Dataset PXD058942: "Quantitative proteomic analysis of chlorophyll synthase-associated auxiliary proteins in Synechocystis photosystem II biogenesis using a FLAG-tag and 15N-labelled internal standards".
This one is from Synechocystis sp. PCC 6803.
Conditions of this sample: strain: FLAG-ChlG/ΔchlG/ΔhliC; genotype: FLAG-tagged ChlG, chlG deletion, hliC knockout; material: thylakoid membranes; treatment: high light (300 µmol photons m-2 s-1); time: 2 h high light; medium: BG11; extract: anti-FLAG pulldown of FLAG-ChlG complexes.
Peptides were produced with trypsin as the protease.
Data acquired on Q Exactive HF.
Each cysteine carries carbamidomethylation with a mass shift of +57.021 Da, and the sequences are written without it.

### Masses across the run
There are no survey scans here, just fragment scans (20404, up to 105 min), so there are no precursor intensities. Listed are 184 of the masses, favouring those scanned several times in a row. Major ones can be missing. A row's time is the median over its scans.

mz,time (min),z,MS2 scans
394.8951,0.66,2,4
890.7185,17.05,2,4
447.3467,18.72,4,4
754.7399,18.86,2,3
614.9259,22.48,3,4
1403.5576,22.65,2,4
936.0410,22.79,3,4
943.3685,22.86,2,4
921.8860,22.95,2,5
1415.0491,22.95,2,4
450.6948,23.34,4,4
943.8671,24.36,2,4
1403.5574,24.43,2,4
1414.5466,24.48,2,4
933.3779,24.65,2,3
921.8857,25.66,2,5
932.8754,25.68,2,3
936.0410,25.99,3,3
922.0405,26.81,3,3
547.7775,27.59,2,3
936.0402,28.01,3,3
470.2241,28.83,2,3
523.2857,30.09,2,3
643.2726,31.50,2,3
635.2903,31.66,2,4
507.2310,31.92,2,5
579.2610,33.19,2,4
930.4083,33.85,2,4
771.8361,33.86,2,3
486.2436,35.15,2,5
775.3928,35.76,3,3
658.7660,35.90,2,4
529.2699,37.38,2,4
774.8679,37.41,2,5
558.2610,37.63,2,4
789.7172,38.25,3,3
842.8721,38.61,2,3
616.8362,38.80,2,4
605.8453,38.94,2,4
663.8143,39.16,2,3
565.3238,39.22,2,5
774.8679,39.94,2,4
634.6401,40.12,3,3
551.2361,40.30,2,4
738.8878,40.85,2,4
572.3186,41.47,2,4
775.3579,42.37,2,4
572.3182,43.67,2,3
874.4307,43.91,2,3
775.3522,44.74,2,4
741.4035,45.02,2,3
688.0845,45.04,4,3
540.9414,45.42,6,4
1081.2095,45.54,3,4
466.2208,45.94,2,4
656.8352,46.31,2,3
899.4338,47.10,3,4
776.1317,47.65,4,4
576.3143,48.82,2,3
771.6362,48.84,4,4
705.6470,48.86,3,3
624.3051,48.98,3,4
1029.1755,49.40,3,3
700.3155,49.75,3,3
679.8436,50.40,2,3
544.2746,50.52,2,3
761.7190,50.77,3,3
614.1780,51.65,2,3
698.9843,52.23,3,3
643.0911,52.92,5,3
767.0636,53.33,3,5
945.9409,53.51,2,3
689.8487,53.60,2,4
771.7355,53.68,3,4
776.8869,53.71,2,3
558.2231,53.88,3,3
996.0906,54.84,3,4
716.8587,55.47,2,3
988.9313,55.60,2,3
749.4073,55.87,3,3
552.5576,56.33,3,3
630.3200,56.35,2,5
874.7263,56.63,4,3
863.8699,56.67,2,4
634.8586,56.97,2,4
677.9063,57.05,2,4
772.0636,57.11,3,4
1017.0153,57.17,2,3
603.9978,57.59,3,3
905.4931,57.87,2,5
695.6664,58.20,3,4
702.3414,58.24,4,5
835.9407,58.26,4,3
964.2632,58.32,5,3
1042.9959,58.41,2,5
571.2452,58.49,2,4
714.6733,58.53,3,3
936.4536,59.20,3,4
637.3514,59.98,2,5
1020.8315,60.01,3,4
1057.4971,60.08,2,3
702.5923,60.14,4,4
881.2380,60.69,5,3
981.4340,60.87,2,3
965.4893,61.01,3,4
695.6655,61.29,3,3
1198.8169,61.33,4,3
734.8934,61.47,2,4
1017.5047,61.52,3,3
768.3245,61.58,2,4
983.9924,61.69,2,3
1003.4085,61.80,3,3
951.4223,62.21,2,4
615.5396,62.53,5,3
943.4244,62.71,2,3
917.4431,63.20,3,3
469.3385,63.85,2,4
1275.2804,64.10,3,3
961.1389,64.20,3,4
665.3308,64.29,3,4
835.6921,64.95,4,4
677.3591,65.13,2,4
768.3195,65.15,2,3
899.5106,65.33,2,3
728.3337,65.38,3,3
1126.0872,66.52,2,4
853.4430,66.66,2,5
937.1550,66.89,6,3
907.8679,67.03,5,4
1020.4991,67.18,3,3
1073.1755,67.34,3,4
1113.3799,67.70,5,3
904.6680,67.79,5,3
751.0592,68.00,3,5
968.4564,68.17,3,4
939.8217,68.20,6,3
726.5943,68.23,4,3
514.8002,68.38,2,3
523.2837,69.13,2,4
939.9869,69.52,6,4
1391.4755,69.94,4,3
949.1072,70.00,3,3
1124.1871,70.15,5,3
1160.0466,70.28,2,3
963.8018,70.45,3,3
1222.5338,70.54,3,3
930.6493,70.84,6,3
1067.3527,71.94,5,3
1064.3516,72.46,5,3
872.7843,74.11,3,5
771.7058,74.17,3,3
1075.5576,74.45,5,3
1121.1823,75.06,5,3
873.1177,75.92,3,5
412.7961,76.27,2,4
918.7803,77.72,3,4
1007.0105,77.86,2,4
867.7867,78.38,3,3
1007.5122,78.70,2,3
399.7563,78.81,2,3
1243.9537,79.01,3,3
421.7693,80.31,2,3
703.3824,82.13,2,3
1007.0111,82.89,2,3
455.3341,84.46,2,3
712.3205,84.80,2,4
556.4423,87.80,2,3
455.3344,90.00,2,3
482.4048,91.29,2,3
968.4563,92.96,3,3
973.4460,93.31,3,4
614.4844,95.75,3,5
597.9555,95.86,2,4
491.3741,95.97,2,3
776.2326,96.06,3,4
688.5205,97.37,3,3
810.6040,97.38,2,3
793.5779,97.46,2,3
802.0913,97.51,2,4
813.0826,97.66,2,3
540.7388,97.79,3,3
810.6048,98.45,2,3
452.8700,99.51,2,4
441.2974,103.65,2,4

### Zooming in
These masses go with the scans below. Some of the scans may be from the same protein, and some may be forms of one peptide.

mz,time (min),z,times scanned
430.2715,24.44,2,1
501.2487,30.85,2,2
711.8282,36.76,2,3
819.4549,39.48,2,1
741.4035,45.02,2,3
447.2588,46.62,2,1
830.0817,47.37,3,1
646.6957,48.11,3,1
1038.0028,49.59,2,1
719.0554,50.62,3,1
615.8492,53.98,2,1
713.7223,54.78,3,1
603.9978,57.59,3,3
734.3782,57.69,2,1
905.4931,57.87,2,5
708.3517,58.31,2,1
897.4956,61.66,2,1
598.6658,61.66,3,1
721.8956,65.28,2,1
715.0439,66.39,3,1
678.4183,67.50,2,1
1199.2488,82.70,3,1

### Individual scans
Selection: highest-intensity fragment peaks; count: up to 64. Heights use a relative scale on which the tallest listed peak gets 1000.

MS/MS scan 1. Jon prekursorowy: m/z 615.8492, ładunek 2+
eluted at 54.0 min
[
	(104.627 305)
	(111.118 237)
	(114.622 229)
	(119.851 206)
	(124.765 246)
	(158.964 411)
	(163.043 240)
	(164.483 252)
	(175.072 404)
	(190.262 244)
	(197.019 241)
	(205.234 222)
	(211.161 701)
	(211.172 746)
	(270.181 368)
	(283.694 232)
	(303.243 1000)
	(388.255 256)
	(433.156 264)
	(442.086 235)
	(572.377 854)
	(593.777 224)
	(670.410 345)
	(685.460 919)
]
Peptide call: SSEEIIAILQK 99%
Fragment assignments: [(685.460, "y6"), (572.377, "y5"), (175.072, "b2"), (433.156, "b4"), (388.255, "y3")]

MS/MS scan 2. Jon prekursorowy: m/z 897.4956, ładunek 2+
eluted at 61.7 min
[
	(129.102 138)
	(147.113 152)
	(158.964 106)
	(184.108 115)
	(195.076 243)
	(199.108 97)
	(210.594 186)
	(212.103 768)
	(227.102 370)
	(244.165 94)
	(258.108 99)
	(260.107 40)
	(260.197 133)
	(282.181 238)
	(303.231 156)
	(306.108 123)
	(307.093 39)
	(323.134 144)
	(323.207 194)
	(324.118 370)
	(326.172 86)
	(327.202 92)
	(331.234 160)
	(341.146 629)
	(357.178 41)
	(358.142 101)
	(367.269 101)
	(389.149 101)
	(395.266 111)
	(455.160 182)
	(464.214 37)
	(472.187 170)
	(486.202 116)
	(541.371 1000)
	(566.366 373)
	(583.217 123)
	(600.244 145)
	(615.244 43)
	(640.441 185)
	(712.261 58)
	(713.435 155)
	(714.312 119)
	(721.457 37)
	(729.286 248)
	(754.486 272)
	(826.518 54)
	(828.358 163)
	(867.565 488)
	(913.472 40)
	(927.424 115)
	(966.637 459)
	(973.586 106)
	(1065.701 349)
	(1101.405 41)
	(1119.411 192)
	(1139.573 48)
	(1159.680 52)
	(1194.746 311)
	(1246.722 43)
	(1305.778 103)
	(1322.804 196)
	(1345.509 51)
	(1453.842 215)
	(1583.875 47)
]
Peptide call: NPEMQEVVINVPLAIK 99%
Fragment assignments: [(541.371, "y5"), (212.103, "b2"), (341.146, "b3"), (867.565, "y8"), (966.637, "y9"), (324.118, "b3-NH3"), (227.102, "PE internal"), (1065.701, "y10"), (1194.746, "y11"), (754.486, "y7"), (729.286, "b6"), (195.076, "b2-NH3"), (282.181, "PLA internal"), (1453.842, "y13"), (1322.804, "y12"), (640.441, "y6"), (455.160, "b4-NH3"), (472.187, "b4"), (828.358, "b7"), (331.234, "y3"), (147.113, "y1"), (600.244, "b5"), (323.134, "b3-H2O"), (129.102, "y1-H2O"), (260.197, "y2"), (583.217, "b5-NH3"), (714.312, "PEMQEV internal"), (486.202, "PEMQ internal"), (927.424, "b8"), (184.108, "a2"), (395.266, "PLAI internal"), (1305.778, "y12-NH3"), (358.142, "PEM internal"), (389.149, "EMQ internal"), (258.108, "QE internal"), (199.108, "PE-CO internal"), (327.202, "VIN internal"), (712.261, "b6-NH3"), (615.244, "PEMQE internal"), (357.178, "QEV internal"), (260.107, "MQ internal")]

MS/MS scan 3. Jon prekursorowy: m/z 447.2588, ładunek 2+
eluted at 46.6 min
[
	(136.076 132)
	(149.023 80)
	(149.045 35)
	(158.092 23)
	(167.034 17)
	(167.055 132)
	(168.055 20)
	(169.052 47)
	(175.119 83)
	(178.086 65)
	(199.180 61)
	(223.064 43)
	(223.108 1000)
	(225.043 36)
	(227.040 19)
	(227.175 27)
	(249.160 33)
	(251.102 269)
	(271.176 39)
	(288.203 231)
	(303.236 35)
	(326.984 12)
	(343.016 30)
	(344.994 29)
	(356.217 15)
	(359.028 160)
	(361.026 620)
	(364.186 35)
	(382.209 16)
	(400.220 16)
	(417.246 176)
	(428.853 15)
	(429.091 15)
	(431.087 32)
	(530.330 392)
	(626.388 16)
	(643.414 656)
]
Peptide call: SYLIEIR 99%
Fragment assignments: [(223.108, "a2"), (643.414, "y5"), (530.330, "y4"), (251.102, "b2"), (288.203, "y2"), (417.246, "y3"), (136.076, "Y immonium"), (175.119, "y1"), (199.180, "LI-CO internal"), (271.176, "y2-NH3"), (364.186, "b3"), (227.175, "LI internal"), (158.092, "y1-NH3"), (626.388, "y5-NH3"), (400.220, "y3-NH3"), (356.217, "LIE internal")]

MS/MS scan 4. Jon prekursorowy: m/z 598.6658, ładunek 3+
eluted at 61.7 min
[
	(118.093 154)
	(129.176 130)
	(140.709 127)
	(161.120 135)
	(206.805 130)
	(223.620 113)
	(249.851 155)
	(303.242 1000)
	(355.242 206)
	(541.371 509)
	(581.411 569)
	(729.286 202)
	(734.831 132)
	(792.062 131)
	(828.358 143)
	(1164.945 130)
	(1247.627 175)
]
Same neutral mass as scan 2, at another charge and at about the same time. Shared peaks include scan 2's b6, b7 and y5.
Peptide call: NPEMQEVVINVPLAIK 60%
Fragment assignments: [(541.371, "y5"), (729.286, "b6"), (828.358, "b7")]

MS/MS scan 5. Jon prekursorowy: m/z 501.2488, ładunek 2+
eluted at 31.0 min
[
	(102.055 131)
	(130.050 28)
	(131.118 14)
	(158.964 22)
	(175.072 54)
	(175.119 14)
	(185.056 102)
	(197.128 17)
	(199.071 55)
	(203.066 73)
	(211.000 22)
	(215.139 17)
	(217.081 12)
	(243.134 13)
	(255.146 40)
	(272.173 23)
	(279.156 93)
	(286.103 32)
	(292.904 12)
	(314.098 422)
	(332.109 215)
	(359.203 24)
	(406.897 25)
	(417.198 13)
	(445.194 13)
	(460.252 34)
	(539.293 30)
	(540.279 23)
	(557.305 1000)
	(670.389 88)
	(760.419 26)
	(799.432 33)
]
Peptide call: DSEIPTSPR 99%
Fragment assignments: [(557.305, "y5"), (314.098, "b3-H2O"), (332.109, "b3"), (102.055, "E immonium"), (185.056, "b2-H2O"), (279.156, "y5(2+)"), (670.389, "y6"), (203.066, "b2"), (199.071, "SE-H2O internal"), (175.072, "a2"), (255.146, "y2-NH3"), (460.252, "y4"), (799.432, "y7"), (539.293, "y5-H2O"), (359.203, "y3"), (272.173, "y2"), (540.279, "y5-NH3"), (215.139, "EI-CO internal"), (175.119, "y1"), (243.134, "EI internal"), (445.194, "b4"), (417.198, "a4"), (217.081, "SE internal")]

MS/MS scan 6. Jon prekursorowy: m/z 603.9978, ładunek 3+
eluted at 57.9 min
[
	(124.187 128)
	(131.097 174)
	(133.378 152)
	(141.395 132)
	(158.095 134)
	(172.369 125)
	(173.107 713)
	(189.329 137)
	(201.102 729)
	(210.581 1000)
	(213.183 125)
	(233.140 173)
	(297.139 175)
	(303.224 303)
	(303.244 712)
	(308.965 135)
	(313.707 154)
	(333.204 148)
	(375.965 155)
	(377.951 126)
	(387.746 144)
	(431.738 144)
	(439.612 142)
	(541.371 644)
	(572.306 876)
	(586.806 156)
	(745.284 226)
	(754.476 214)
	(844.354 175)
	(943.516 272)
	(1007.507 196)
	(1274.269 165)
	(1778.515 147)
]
Compared with scan 2, this peptide measures about 15.99 Da heavier. Recurring here: that scan's y5 and y7. Shifted by that mass: scan 2's b6 to 745.284, b7 to 844.354.
Peptide call: NPEM[Oxidation]QEVVINVPLAIK 90%
Fragment assignments: [(541.371, "y5"), (745.284, "b6"), (754.476, "y7"), (844.354, "b7")]

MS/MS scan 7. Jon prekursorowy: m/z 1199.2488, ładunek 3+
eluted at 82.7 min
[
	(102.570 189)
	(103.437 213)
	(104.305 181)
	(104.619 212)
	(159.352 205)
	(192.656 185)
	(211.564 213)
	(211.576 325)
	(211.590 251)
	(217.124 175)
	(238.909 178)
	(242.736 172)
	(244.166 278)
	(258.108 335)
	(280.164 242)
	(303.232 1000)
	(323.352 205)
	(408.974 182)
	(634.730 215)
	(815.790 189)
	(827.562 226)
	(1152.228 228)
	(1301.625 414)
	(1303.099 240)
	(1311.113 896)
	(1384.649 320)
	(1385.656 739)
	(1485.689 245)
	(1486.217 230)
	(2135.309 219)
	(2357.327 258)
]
Peptide call: GYQGLIDDLLNSDEYLNNFGYDTVPYQRRR selected as M+1 35%
Fragment assignments: [(1301.625, "y21-H2O(2+)"), (244.166, "y3(2+)")]

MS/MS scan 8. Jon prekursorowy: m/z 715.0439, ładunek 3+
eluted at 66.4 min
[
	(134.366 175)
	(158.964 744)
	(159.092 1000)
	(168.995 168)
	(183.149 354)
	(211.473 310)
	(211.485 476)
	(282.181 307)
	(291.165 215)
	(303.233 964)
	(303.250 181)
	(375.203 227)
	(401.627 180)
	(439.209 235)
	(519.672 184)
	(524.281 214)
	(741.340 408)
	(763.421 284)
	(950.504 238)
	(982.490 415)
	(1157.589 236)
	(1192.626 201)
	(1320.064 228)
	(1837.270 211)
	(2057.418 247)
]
Peptide call: KM[Oxidation]LGGFLWPLAAVGEYTSGK selected as M+2 90%
Fragment assignments: [(159.092, "W immonium"), (982.490, "y10"), (741.340, "y7"), (282.181, "PLA internal"), (763.421, "b7"), (375.203, "LGGF internal"), (291.165, "y3"), (1192.626, "y12")]

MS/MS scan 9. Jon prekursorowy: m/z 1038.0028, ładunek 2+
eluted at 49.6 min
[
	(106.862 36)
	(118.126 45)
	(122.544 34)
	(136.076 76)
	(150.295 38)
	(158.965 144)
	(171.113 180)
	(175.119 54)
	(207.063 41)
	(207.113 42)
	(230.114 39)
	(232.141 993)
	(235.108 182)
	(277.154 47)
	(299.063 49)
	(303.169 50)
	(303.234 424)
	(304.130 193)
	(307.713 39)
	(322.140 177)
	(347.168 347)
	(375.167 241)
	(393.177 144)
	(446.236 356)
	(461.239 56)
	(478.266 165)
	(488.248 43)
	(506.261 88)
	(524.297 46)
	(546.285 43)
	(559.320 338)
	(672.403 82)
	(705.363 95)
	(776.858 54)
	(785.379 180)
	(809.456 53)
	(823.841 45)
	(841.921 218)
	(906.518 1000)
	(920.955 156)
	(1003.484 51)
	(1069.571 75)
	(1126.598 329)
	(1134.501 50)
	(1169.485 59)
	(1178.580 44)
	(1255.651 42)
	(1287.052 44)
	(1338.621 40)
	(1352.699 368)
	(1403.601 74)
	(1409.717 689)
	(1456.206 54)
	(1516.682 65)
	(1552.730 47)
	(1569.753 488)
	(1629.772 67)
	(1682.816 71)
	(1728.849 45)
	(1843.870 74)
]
Peptide call: YASALCGPEGYPHLIVDGR 99%
Fragment assignments: [(906.518, "y8"), (232.141, "y2"), (1409.717, "y13"), (1569.753, "y14"), (1352.699, "y12"), (446.236, "y4"), (347.168, "y3"), (559.320, "y5"), (1126.598, "y10"), (375.167, "b4-H2O"), (841.921, "y15(2+)"), (304.130, "b3-H2O"), (235.108, "b2"), (785.379, "y14(2+)"), (322.140, "b3"), (478.266, "a5"), (920.955, "y17(2+)"), (393.177, "b4"), (705.363, "y13(2+)"), (506.261, "b5"), (672.403, "y6"), (136.076, "Y immonium"), (1069.571, "y9"), (1843.870, "b17"), (1403.601, "b13"), (1629.772, "b15"), (1516.682, "b14"), (1169.485, "b11"), (175.119, "y1"), (776.858, "y14-NH3(2+)"), (809.456, "y7"), (1552.730, "y14-NH3"), (1728.849, "b16"), (488.248, "b5-H2O"), (207.113, "a2"), (1255.651, "y11"), (230.114, "ASA internal")]

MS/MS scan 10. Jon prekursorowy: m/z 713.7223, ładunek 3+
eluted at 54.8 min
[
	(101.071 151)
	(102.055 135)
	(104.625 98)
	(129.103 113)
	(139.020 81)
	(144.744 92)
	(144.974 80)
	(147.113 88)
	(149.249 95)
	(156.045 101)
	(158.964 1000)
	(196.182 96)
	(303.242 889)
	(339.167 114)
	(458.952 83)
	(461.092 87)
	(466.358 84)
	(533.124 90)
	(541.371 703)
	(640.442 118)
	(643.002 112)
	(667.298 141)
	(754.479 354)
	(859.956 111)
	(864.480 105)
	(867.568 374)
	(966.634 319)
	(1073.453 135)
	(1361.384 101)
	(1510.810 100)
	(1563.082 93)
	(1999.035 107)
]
Peptide call: ESKNPEMQEVVINVPLAIK selected as M+1 90%
Fragment assignments: [(541.371, "y5"), (867.568, "y8"), (754.479, "y7"), (966.634, "y9"), (101.071, "Q immonium"), (667.298, "b6-H2O"), (102.055, "a1"), (1073.453, "b9"), (640.442, "y6"), (129.103, "y1-H2O"), (147.113, "y1")]

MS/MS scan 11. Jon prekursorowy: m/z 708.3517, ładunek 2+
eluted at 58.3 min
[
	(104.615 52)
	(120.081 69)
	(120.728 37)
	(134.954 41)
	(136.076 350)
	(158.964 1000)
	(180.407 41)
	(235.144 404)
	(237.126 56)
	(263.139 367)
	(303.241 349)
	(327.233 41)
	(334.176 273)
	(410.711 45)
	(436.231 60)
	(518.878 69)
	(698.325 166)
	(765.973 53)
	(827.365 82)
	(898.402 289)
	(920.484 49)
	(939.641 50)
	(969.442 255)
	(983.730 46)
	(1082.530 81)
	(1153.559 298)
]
Peptide call: YVALAAEFDNFR 99%
Fragment assignments: [(235.144, "a2"), (263.139, "b2"), (136.076, "Y immonium"), (1153.559, "y10"), (898.402, "y7"), (334.176, "b3"), (969.442, "y8"), (698.325, "y5"), (827.365, "y6"), (1082.530, "y9"), (120.081, "F immonium"), (436.231, "y3")]

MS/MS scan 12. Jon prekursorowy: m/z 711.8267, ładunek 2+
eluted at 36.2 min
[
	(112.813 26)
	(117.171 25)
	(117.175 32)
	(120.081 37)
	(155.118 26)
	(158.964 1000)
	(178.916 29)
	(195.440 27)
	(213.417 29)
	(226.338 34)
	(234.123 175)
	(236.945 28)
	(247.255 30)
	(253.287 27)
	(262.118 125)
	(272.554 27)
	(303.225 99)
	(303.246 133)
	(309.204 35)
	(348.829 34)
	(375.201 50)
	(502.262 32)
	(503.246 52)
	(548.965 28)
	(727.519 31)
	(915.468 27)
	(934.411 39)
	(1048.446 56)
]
Peptide call: NFLNTTNDPN[Deamidated]SGK 45%; else NFLNTTN[Deamidated]DPNSGK 20%
The doubt is over which residue is modified.
Fragment assignments for the first candidate: [(234.123, "a2"), (262.118, "b2"), (1048.446, "y10"), (503.246, "y5"), (375.201, "b3"), (934.411, "y9"), (120.081, "F immonium")]

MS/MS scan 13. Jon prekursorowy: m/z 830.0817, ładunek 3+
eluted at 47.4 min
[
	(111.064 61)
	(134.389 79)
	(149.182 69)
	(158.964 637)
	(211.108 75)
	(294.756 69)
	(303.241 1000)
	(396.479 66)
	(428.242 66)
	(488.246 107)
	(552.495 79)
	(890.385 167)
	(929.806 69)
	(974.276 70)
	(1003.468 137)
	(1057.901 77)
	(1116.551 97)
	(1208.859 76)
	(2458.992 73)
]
Peptide call: QAGQTKPNGETFLIITDGEPTDR 60%
Fragment assignments: [(890.385, "y8"), (1003.468, "y9"), (488.246, "y4"), (1116.551, "y10")]

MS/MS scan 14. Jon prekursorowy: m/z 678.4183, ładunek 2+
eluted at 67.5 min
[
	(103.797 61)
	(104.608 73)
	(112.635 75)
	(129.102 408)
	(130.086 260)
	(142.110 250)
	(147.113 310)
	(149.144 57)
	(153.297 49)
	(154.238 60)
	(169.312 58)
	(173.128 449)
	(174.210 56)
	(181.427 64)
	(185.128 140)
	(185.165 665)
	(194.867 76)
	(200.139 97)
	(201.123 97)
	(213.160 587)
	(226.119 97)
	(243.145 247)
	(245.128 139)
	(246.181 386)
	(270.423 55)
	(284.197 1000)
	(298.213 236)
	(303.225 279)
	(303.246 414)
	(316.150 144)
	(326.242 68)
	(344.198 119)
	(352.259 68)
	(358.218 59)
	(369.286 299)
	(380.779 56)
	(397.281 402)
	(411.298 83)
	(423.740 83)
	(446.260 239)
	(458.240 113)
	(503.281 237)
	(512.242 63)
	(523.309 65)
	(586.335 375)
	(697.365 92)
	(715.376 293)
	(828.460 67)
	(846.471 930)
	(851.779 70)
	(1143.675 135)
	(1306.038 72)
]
Peptide call: LVALLPFVNKEI 85%
Fragment assignments: [(284.197, "b3"), (846.471, "y7"), (185.165, "a2"), (213.160, "b2"), (397.281, "b4"), (586.335, "PFVNK internal"), (369.286, "a4"), (715.376, "PFVNKE internal"), (503.281, "y4"), (298.213, "ALL internal"), (1143.675, "y10"), (344.198, "PFV internal"), (458.240, "PFVN internal"), (423.740, "y7(2+)"), (828.460, "y7-H2O")]

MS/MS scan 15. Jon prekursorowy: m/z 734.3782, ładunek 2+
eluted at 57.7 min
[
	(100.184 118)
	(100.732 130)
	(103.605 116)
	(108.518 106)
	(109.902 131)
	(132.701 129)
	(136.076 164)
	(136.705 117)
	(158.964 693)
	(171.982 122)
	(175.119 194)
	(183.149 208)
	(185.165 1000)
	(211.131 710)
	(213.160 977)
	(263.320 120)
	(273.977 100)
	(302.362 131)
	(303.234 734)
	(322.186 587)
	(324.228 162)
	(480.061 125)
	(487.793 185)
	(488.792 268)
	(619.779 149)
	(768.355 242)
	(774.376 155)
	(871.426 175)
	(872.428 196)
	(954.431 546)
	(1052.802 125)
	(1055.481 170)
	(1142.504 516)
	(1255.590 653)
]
Peptide call: LVLSTWTETDFR 99%
Fragment assignments: [(185.165, "a2"), (213.160, "b2"), (1255.590, "y10"), (322.186, "y2"), (954.431, "y7"), (1142.504, "y9"), (768.355, "y6"), (175.119, "y1"), (1055.481, "y8"), (619.779, "y10-NH3(2+)")]

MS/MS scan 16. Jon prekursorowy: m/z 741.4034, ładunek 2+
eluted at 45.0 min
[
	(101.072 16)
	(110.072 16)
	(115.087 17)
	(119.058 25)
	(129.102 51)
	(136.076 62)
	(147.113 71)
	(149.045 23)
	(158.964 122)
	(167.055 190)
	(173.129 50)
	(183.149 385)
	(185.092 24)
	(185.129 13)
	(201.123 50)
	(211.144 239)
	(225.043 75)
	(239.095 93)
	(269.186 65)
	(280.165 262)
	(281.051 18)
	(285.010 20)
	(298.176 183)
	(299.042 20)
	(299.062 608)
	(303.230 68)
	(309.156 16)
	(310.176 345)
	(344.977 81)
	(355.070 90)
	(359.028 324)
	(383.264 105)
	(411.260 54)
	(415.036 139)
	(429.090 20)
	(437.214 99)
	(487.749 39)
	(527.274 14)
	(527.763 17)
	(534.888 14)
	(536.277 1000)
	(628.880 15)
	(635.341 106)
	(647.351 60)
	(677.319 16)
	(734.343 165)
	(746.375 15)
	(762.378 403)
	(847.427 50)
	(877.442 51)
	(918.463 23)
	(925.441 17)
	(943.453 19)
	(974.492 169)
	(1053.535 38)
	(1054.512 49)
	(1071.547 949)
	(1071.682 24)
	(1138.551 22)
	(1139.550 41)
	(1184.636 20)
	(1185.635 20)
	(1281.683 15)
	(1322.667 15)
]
Peptide call: LSPLPPNQPIDYK 99%
Fragment assignments: [(536.277, "y9(2+)"), (1071.547, "y9"), (183.149, "PL-CO internal"), (310.176, "y2"), (280.165, "b3-H2O"), (211.144, "PL internal"), (298.176, "b3"), (974.492, "y8"), (635.341, "y5"), (383.264, "a4"), (437.214, "PPNQ internal"), (147.113, "y1"), (136.076, "Y immonium"), (647.351, "PLPPNQ internal"), (411.260, "b4"), (877.442, "y7"), (129.102, "y1-H2O"), (173.129, "a2"), (201.123, "b2"), (1054.512, "y9-NH3"), (487.749, "y8(2+)"), (1053.535, "y9-H2O"), (185.092, "SP internal"), (1185.635, "y10+i"), (1184.636, "y10"), (527.763, "y9-NH3(2+)"), (101.072, "Q immonium"), (309.156, "PPN internal"), (746.375, "y6-NH3"), (1281.683, "y11"), (527.274, "y9-H2O(2+)")]

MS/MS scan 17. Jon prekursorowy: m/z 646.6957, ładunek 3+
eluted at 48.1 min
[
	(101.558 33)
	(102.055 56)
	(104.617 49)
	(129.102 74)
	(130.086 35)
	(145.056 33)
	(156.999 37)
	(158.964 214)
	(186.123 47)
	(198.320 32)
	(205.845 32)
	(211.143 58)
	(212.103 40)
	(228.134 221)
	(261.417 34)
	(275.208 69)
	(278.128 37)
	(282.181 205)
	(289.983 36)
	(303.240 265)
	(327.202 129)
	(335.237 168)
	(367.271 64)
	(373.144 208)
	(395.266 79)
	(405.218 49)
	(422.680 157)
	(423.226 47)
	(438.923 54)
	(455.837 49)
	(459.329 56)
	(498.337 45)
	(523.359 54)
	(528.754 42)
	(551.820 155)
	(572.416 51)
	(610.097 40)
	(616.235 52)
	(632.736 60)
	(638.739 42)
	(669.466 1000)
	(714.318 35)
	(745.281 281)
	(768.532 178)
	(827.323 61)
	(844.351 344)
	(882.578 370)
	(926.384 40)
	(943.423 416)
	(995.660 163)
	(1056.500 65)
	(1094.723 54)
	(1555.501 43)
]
Against scan 6, this peptide measures about 128.09 Da heavier. The peaks in common include scan 6's b6 and b7. Moved by the same mass: that scan's y5 to 669.466 (y6 here), y7 to 882.578 (y8 here).
Peptide call: NPEM[Oxidation]QEVVINVPLAIKK 95%
Fragment assignments: [(669.466, "y6"), (943.423, "b8"), (882.578, "y8"), (844.351, "b7"), (745.281, "b6"), (228.134, "IN internal"), (282.181, "PLA internal"), (768.532, "y7"), (335.237, "y6(2+)"), (995.660, "y9"), (327.202, "VIN internal"), (395.266, "PLAI internal"), (129.102, "y1-H2O"), (275.208, "y2"), (1056.500, "b9"), (827.323, "b7-NH3"), (211.143, "PL internal"), (102.055, "E immonium"), (459.329, "y4"), (1094.723, "y10"), (523.359, "PLAIK internal"), (616.235, "b5"), (572.416, "y5"), (498.337, "y9(2+)"), (212.103, "b2"), (926.384, "b8-NH3"), (130.086, "y1-NH3")]

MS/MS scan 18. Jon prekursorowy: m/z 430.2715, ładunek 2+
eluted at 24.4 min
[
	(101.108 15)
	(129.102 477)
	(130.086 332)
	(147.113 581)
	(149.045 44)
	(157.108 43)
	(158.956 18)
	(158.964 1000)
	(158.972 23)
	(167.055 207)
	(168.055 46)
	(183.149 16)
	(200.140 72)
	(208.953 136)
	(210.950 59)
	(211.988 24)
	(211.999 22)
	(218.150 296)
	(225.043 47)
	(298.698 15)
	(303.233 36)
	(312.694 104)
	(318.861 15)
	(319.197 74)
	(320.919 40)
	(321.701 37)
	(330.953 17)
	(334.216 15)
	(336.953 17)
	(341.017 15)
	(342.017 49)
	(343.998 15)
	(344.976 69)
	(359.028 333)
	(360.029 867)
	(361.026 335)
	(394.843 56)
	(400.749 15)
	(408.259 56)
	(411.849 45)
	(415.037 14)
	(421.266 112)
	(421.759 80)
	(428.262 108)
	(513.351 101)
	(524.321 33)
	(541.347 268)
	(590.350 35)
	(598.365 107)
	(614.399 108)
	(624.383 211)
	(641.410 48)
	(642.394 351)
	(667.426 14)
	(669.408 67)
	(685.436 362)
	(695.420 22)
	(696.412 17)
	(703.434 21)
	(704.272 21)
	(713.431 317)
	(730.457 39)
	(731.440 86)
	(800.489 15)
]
Peptide call: RITGLTAK 99%
Fragment assignments: [(147.113, "y1"), (129.102, "y1-H2O"), (685.436, "a7"), (642.394, "b6"), (130.086, "y1-NH3"), (713.431, "b7"), (218.150, "y2"), (541.347, "b5"), (624.383, "b6-H2O"), (421.266, "precursor-H2O(2+)"), (614.399, "a6"), (428.262, "b4"), (312.694, "b6-H2O(2+)"), (513.351, "a5"), (421.759, "precursor-NH3(2+)"), (319.197, "y3"), (200.140, "y2-H2O"), (321.701, "b6(2+)"), (590.350, "y6"), (524.321, "b5-NH3"), (695.420, "b7-H2O"), (703.434, "y7"), (101.108, "K immonium")]

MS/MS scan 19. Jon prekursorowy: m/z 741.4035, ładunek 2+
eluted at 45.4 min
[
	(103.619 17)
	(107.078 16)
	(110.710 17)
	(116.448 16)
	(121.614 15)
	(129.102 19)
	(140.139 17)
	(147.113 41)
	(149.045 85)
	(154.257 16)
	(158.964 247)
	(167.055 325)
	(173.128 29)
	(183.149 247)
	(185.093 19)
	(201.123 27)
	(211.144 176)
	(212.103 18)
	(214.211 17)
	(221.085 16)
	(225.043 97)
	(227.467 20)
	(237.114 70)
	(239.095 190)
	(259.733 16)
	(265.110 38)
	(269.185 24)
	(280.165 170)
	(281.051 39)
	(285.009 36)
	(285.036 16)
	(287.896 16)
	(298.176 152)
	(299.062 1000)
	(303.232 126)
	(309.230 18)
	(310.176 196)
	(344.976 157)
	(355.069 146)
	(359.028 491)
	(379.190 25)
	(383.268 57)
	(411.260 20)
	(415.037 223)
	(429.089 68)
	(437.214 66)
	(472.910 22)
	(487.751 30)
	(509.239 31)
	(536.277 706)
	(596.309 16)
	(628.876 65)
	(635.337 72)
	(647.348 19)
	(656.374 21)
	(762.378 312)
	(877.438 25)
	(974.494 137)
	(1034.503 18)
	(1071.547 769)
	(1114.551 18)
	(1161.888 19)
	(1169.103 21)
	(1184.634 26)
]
Same precursor as scan 16 and at about the same time. Shared peaks include scan 16's y2, y5, y7, y8, y8(2+), y9, y9(2+) and y10.
Peptide call: LSPLPPNQPIDYK 99%
Fragment assignments: [(1071.547, "y9"), (536.277, "y9(2+)"), (310.176, "y2"), (280.165, "b3-H2O"), (298.176, "b3"), (974.494, "y8"), (635.337, "y5"), (437.214, "PPNQ internal"), (383.268, "a4"), (147.113, "y1"), (487.751, "y8(2+)"), (173.128, "a2"), (201.123, "b2"), (1184.634, "y10"), (877.438, "y7"), (411.260, "b4"), (129.102, "y1-H2O"), (647.348, "PLPPNQ internal")]

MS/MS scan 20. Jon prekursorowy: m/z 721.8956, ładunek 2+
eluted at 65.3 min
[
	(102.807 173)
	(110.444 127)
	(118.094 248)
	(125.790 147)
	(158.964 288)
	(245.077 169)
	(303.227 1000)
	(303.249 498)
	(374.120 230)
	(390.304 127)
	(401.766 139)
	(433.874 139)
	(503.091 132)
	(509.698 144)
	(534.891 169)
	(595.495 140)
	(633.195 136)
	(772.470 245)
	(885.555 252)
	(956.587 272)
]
Peptide call: DEELAISLIQVGR 90%
Fragment assignments: [(956.587, "y9"), (885.555, "y8"), (772.470, "y7"), (374.120, "b3"), (245.077, "b2")]

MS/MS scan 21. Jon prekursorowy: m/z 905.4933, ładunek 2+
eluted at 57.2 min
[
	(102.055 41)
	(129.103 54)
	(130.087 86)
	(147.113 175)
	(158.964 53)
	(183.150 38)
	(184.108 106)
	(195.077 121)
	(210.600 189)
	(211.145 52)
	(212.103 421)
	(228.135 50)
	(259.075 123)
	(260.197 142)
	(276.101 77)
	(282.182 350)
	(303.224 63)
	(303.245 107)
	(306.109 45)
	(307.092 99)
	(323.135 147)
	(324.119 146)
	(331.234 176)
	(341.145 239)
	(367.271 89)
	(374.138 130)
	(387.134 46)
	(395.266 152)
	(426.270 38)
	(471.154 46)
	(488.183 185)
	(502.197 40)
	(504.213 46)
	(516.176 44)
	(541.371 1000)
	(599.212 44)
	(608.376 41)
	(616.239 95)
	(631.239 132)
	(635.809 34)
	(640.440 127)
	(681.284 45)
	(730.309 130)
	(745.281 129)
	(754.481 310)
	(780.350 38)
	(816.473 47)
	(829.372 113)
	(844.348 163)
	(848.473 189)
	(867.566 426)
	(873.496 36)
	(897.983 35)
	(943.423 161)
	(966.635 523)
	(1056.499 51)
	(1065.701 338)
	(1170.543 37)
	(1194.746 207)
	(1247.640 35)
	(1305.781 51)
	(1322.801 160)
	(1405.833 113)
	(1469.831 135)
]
Same neutral mass as scan 6, in a different charge state. Shared peaks include that scan's b6, b7, y5 and y7.
Peptide call: NPEM[Oxidation]QEVVINVPLAIK 99%
Fragment assignments: [(541.371, "y5"), (966.635, "y9"), (867.566, "y8"), (212.103, "b2"), (282.182, "PLA internal"), (1065.701, "y10"), (754.481, "y7"), (341.145, "b3"), (1194.746, "y11"), (848.473, "y15(2+)"), (488.183, "b4"), (331.234, "y3"), (147.113, "y1"), (844.348, "b7"), (943.423, "b8"), (1322.801, "y12"), (395.266, "PLAI internal"), (323.135, "b3-H2O"), (324.119, "b3-NH3"), (260.197, "y2"), (1469.831, "y13"), (631.239, "PEM[Oxidation]QE internal"), (374.138, "PEM[Oxidation] internal"), (730.309, "PEM[Oxidation]QEV internal"), (745.281, "b6"), (640.440, "y6"), (195.077, "b2-NH3"), (1405.833, "y13-CH4SO"), (184.108, "a2"), (616.239, "b5"), (130.087, "y1-NH3"), (276.101, "M[Oxidation]Q internal"), (129.103, "y1-H2O"), (211.145, "PL internal"), (1305.781, "y12-NH3"), (1056.499, "b9"), (228.135, "IN internal"), (816.473, "y15-CH4SO(2+)"), (471.154, "b4-NH3"), (504.213, "M[Oxidation]QEV internal"), (681.284, "b6-CH4SO"), (599.212, "b5-NH3"), (102.055, "E immonium"), (502.197, "PEM[Oxidation]Q internal"), (183.150, "PL-CO internal"), (426.270, "VVIN internal"), (780.350, "b7-CH4SO"), (1170.543, "b10"), (873.496, "precursor-CH4SO(2+)")]

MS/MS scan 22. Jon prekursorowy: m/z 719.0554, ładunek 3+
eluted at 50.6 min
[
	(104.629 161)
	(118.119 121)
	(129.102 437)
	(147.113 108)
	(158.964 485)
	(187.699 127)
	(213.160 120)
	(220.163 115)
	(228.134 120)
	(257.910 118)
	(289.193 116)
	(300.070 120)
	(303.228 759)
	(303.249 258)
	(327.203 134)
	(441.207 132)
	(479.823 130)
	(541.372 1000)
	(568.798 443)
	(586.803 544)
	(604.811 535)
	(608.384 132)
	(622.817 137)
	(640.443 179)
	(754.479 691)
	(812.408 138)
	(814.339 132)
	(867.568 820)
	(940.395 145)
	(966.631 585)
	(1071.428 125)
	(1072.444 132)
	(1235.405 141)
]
Peptide call: ESKNPEM[Oxidation]QEVVINVPLAIK selected as M+1 90%
Fragment assignments: [(541.372, "y5"), (867.568, "y8"), (754.479, "y7"), (966.631, "y9"), (129.102, "y1-H2O"), (640.443, "y6"), (327.203, "VIN internal"), (441.207, "b4-H2O"), (814.339, "b7-H2O"), (1072.444, "b9-NH3"), (1071.428, "b9-H2O"), (213.160, "VI internal"), (228.134, "IN internal"), (147.113, "y1")]

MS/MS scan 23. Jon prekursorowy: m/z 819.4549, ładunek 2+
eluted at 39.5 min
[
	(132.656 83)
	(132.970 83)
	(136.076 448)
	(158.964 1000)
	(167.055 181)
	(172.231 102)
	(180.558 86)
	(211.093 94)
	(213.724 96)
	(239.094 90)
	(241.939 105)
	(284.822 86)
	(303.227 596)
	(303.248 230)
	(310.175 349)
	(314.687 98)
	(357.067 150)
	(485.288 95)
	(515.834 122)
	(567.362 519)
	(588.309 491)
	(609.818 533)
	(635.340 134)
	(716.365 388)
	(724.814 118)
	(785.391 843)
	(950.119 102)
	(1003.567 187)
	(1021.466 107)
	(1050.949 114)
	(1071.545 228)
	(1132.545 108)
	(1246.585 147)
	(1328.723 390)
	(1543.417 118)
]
Against scan 19, this peptide measures about 156.10 Da heavier. The peaks in common include scan 19's y2, y5 and y9. Moved by the same mass: scan 19's b4 to 567.362 (b5 here).
Peptide call: RLSPLPPNQPIDYK 60%
Fragment assignments: [(567.362, "b5"), (136.076, "Y immonium"), (1328.723, "b12"), (310.175, "y2"), (1071.545, "y9"), (1003.567, "b9"), (635.340, "y5")]

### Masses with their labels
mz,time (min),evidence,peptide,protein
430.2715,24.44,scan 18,RITGLTAK,rpsR
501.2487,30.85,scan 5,DSEIPTSPR,psaF
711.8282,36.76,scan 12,NFLNTTNDPN[Deamidated]SGK (only a guess),"psaF, if the peptide is right"
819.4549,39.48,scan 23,RLSPLPPNQPIDYK (uncertain),"rpsR, if the peptide is right"
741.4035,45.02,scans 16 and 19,LSPLPPNQPIDYK,rpsR
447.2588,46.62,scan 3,SYLIEIR,psaF
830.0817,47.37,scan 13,QAGQTKPNGETFLIITDGEPTDR (uncertain),"Slr0645 protein (Q55727), if the peptide is right"
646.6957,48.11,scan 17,NPEM[Oxidation]QEVVINVPLAIKK,psaF
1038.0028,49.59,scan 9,YASALCGPEGYPHLIVDGR,psaF
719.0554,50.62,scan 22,ESKNPEM[Oxidation]QEVVINVPLAIK selected as M+1,psaF
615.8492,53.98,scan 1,SSEEIIAILQK,grpE
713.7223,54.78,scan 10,ESKNPEMQEVVINVPLAIK selected as M+1,psaF
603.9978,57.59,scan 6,NPEM[Oxidation]QEVVINVPLAIK,psaF
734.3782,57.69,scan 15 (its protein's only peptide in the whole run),LVLSTWTETDFR,petC2 (rests on one peptide)
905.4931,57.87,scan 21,NPEM[Oxidation]QEVVINVPLAIK,psaF
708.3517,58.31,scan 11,YVALAAEFDNFR,grpE
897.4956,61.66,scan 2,NPEMQEVVINVPLAIK,psaF
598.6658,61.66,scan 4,NPEMQEVVINVPLAIK (uncertain),"psaF, if the peptide is right"
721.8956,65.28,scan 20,DEELAISLIQVGR,Slr0645 protein (Q55727)
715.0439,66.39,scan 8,KM[Oxidation]LGGFLWPLAAVGEYTSGK selected as M+2,psaF
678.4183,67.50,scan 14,LVALLPFVNKEI,rpsR
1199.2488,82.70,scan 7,GYQGLIDDLLNSDEYLNNFGYDTVPYQRRR selected as M+1 (only a guess),"cpcG, if the peptide is right"

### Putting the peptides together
- Scans 1 and 11: 2 peptides of Protein GrpE (grpE, Q59978). These scans cover residues 67-77 and 100-111 of its 249 residues.
- Scans 2, 3, 5, 6, 8, 9, 10, 17, 21 and 22: 7 peptides of Photosystem I reaction center subunit III (psaF, P29256). These scans cover residues 62-80, 107-152 and 157-165 of its 165 residues. Scans 4 and 12 may belong here too.
- Scans 14, 16, 18 and 19: 3 peptides of Small ribosomal subunit protein bS18 (rpsR, P48946). These scans cover residues 8-20, 39-46 and 60-71 of its 71 residues. Scan 23 may belong here too.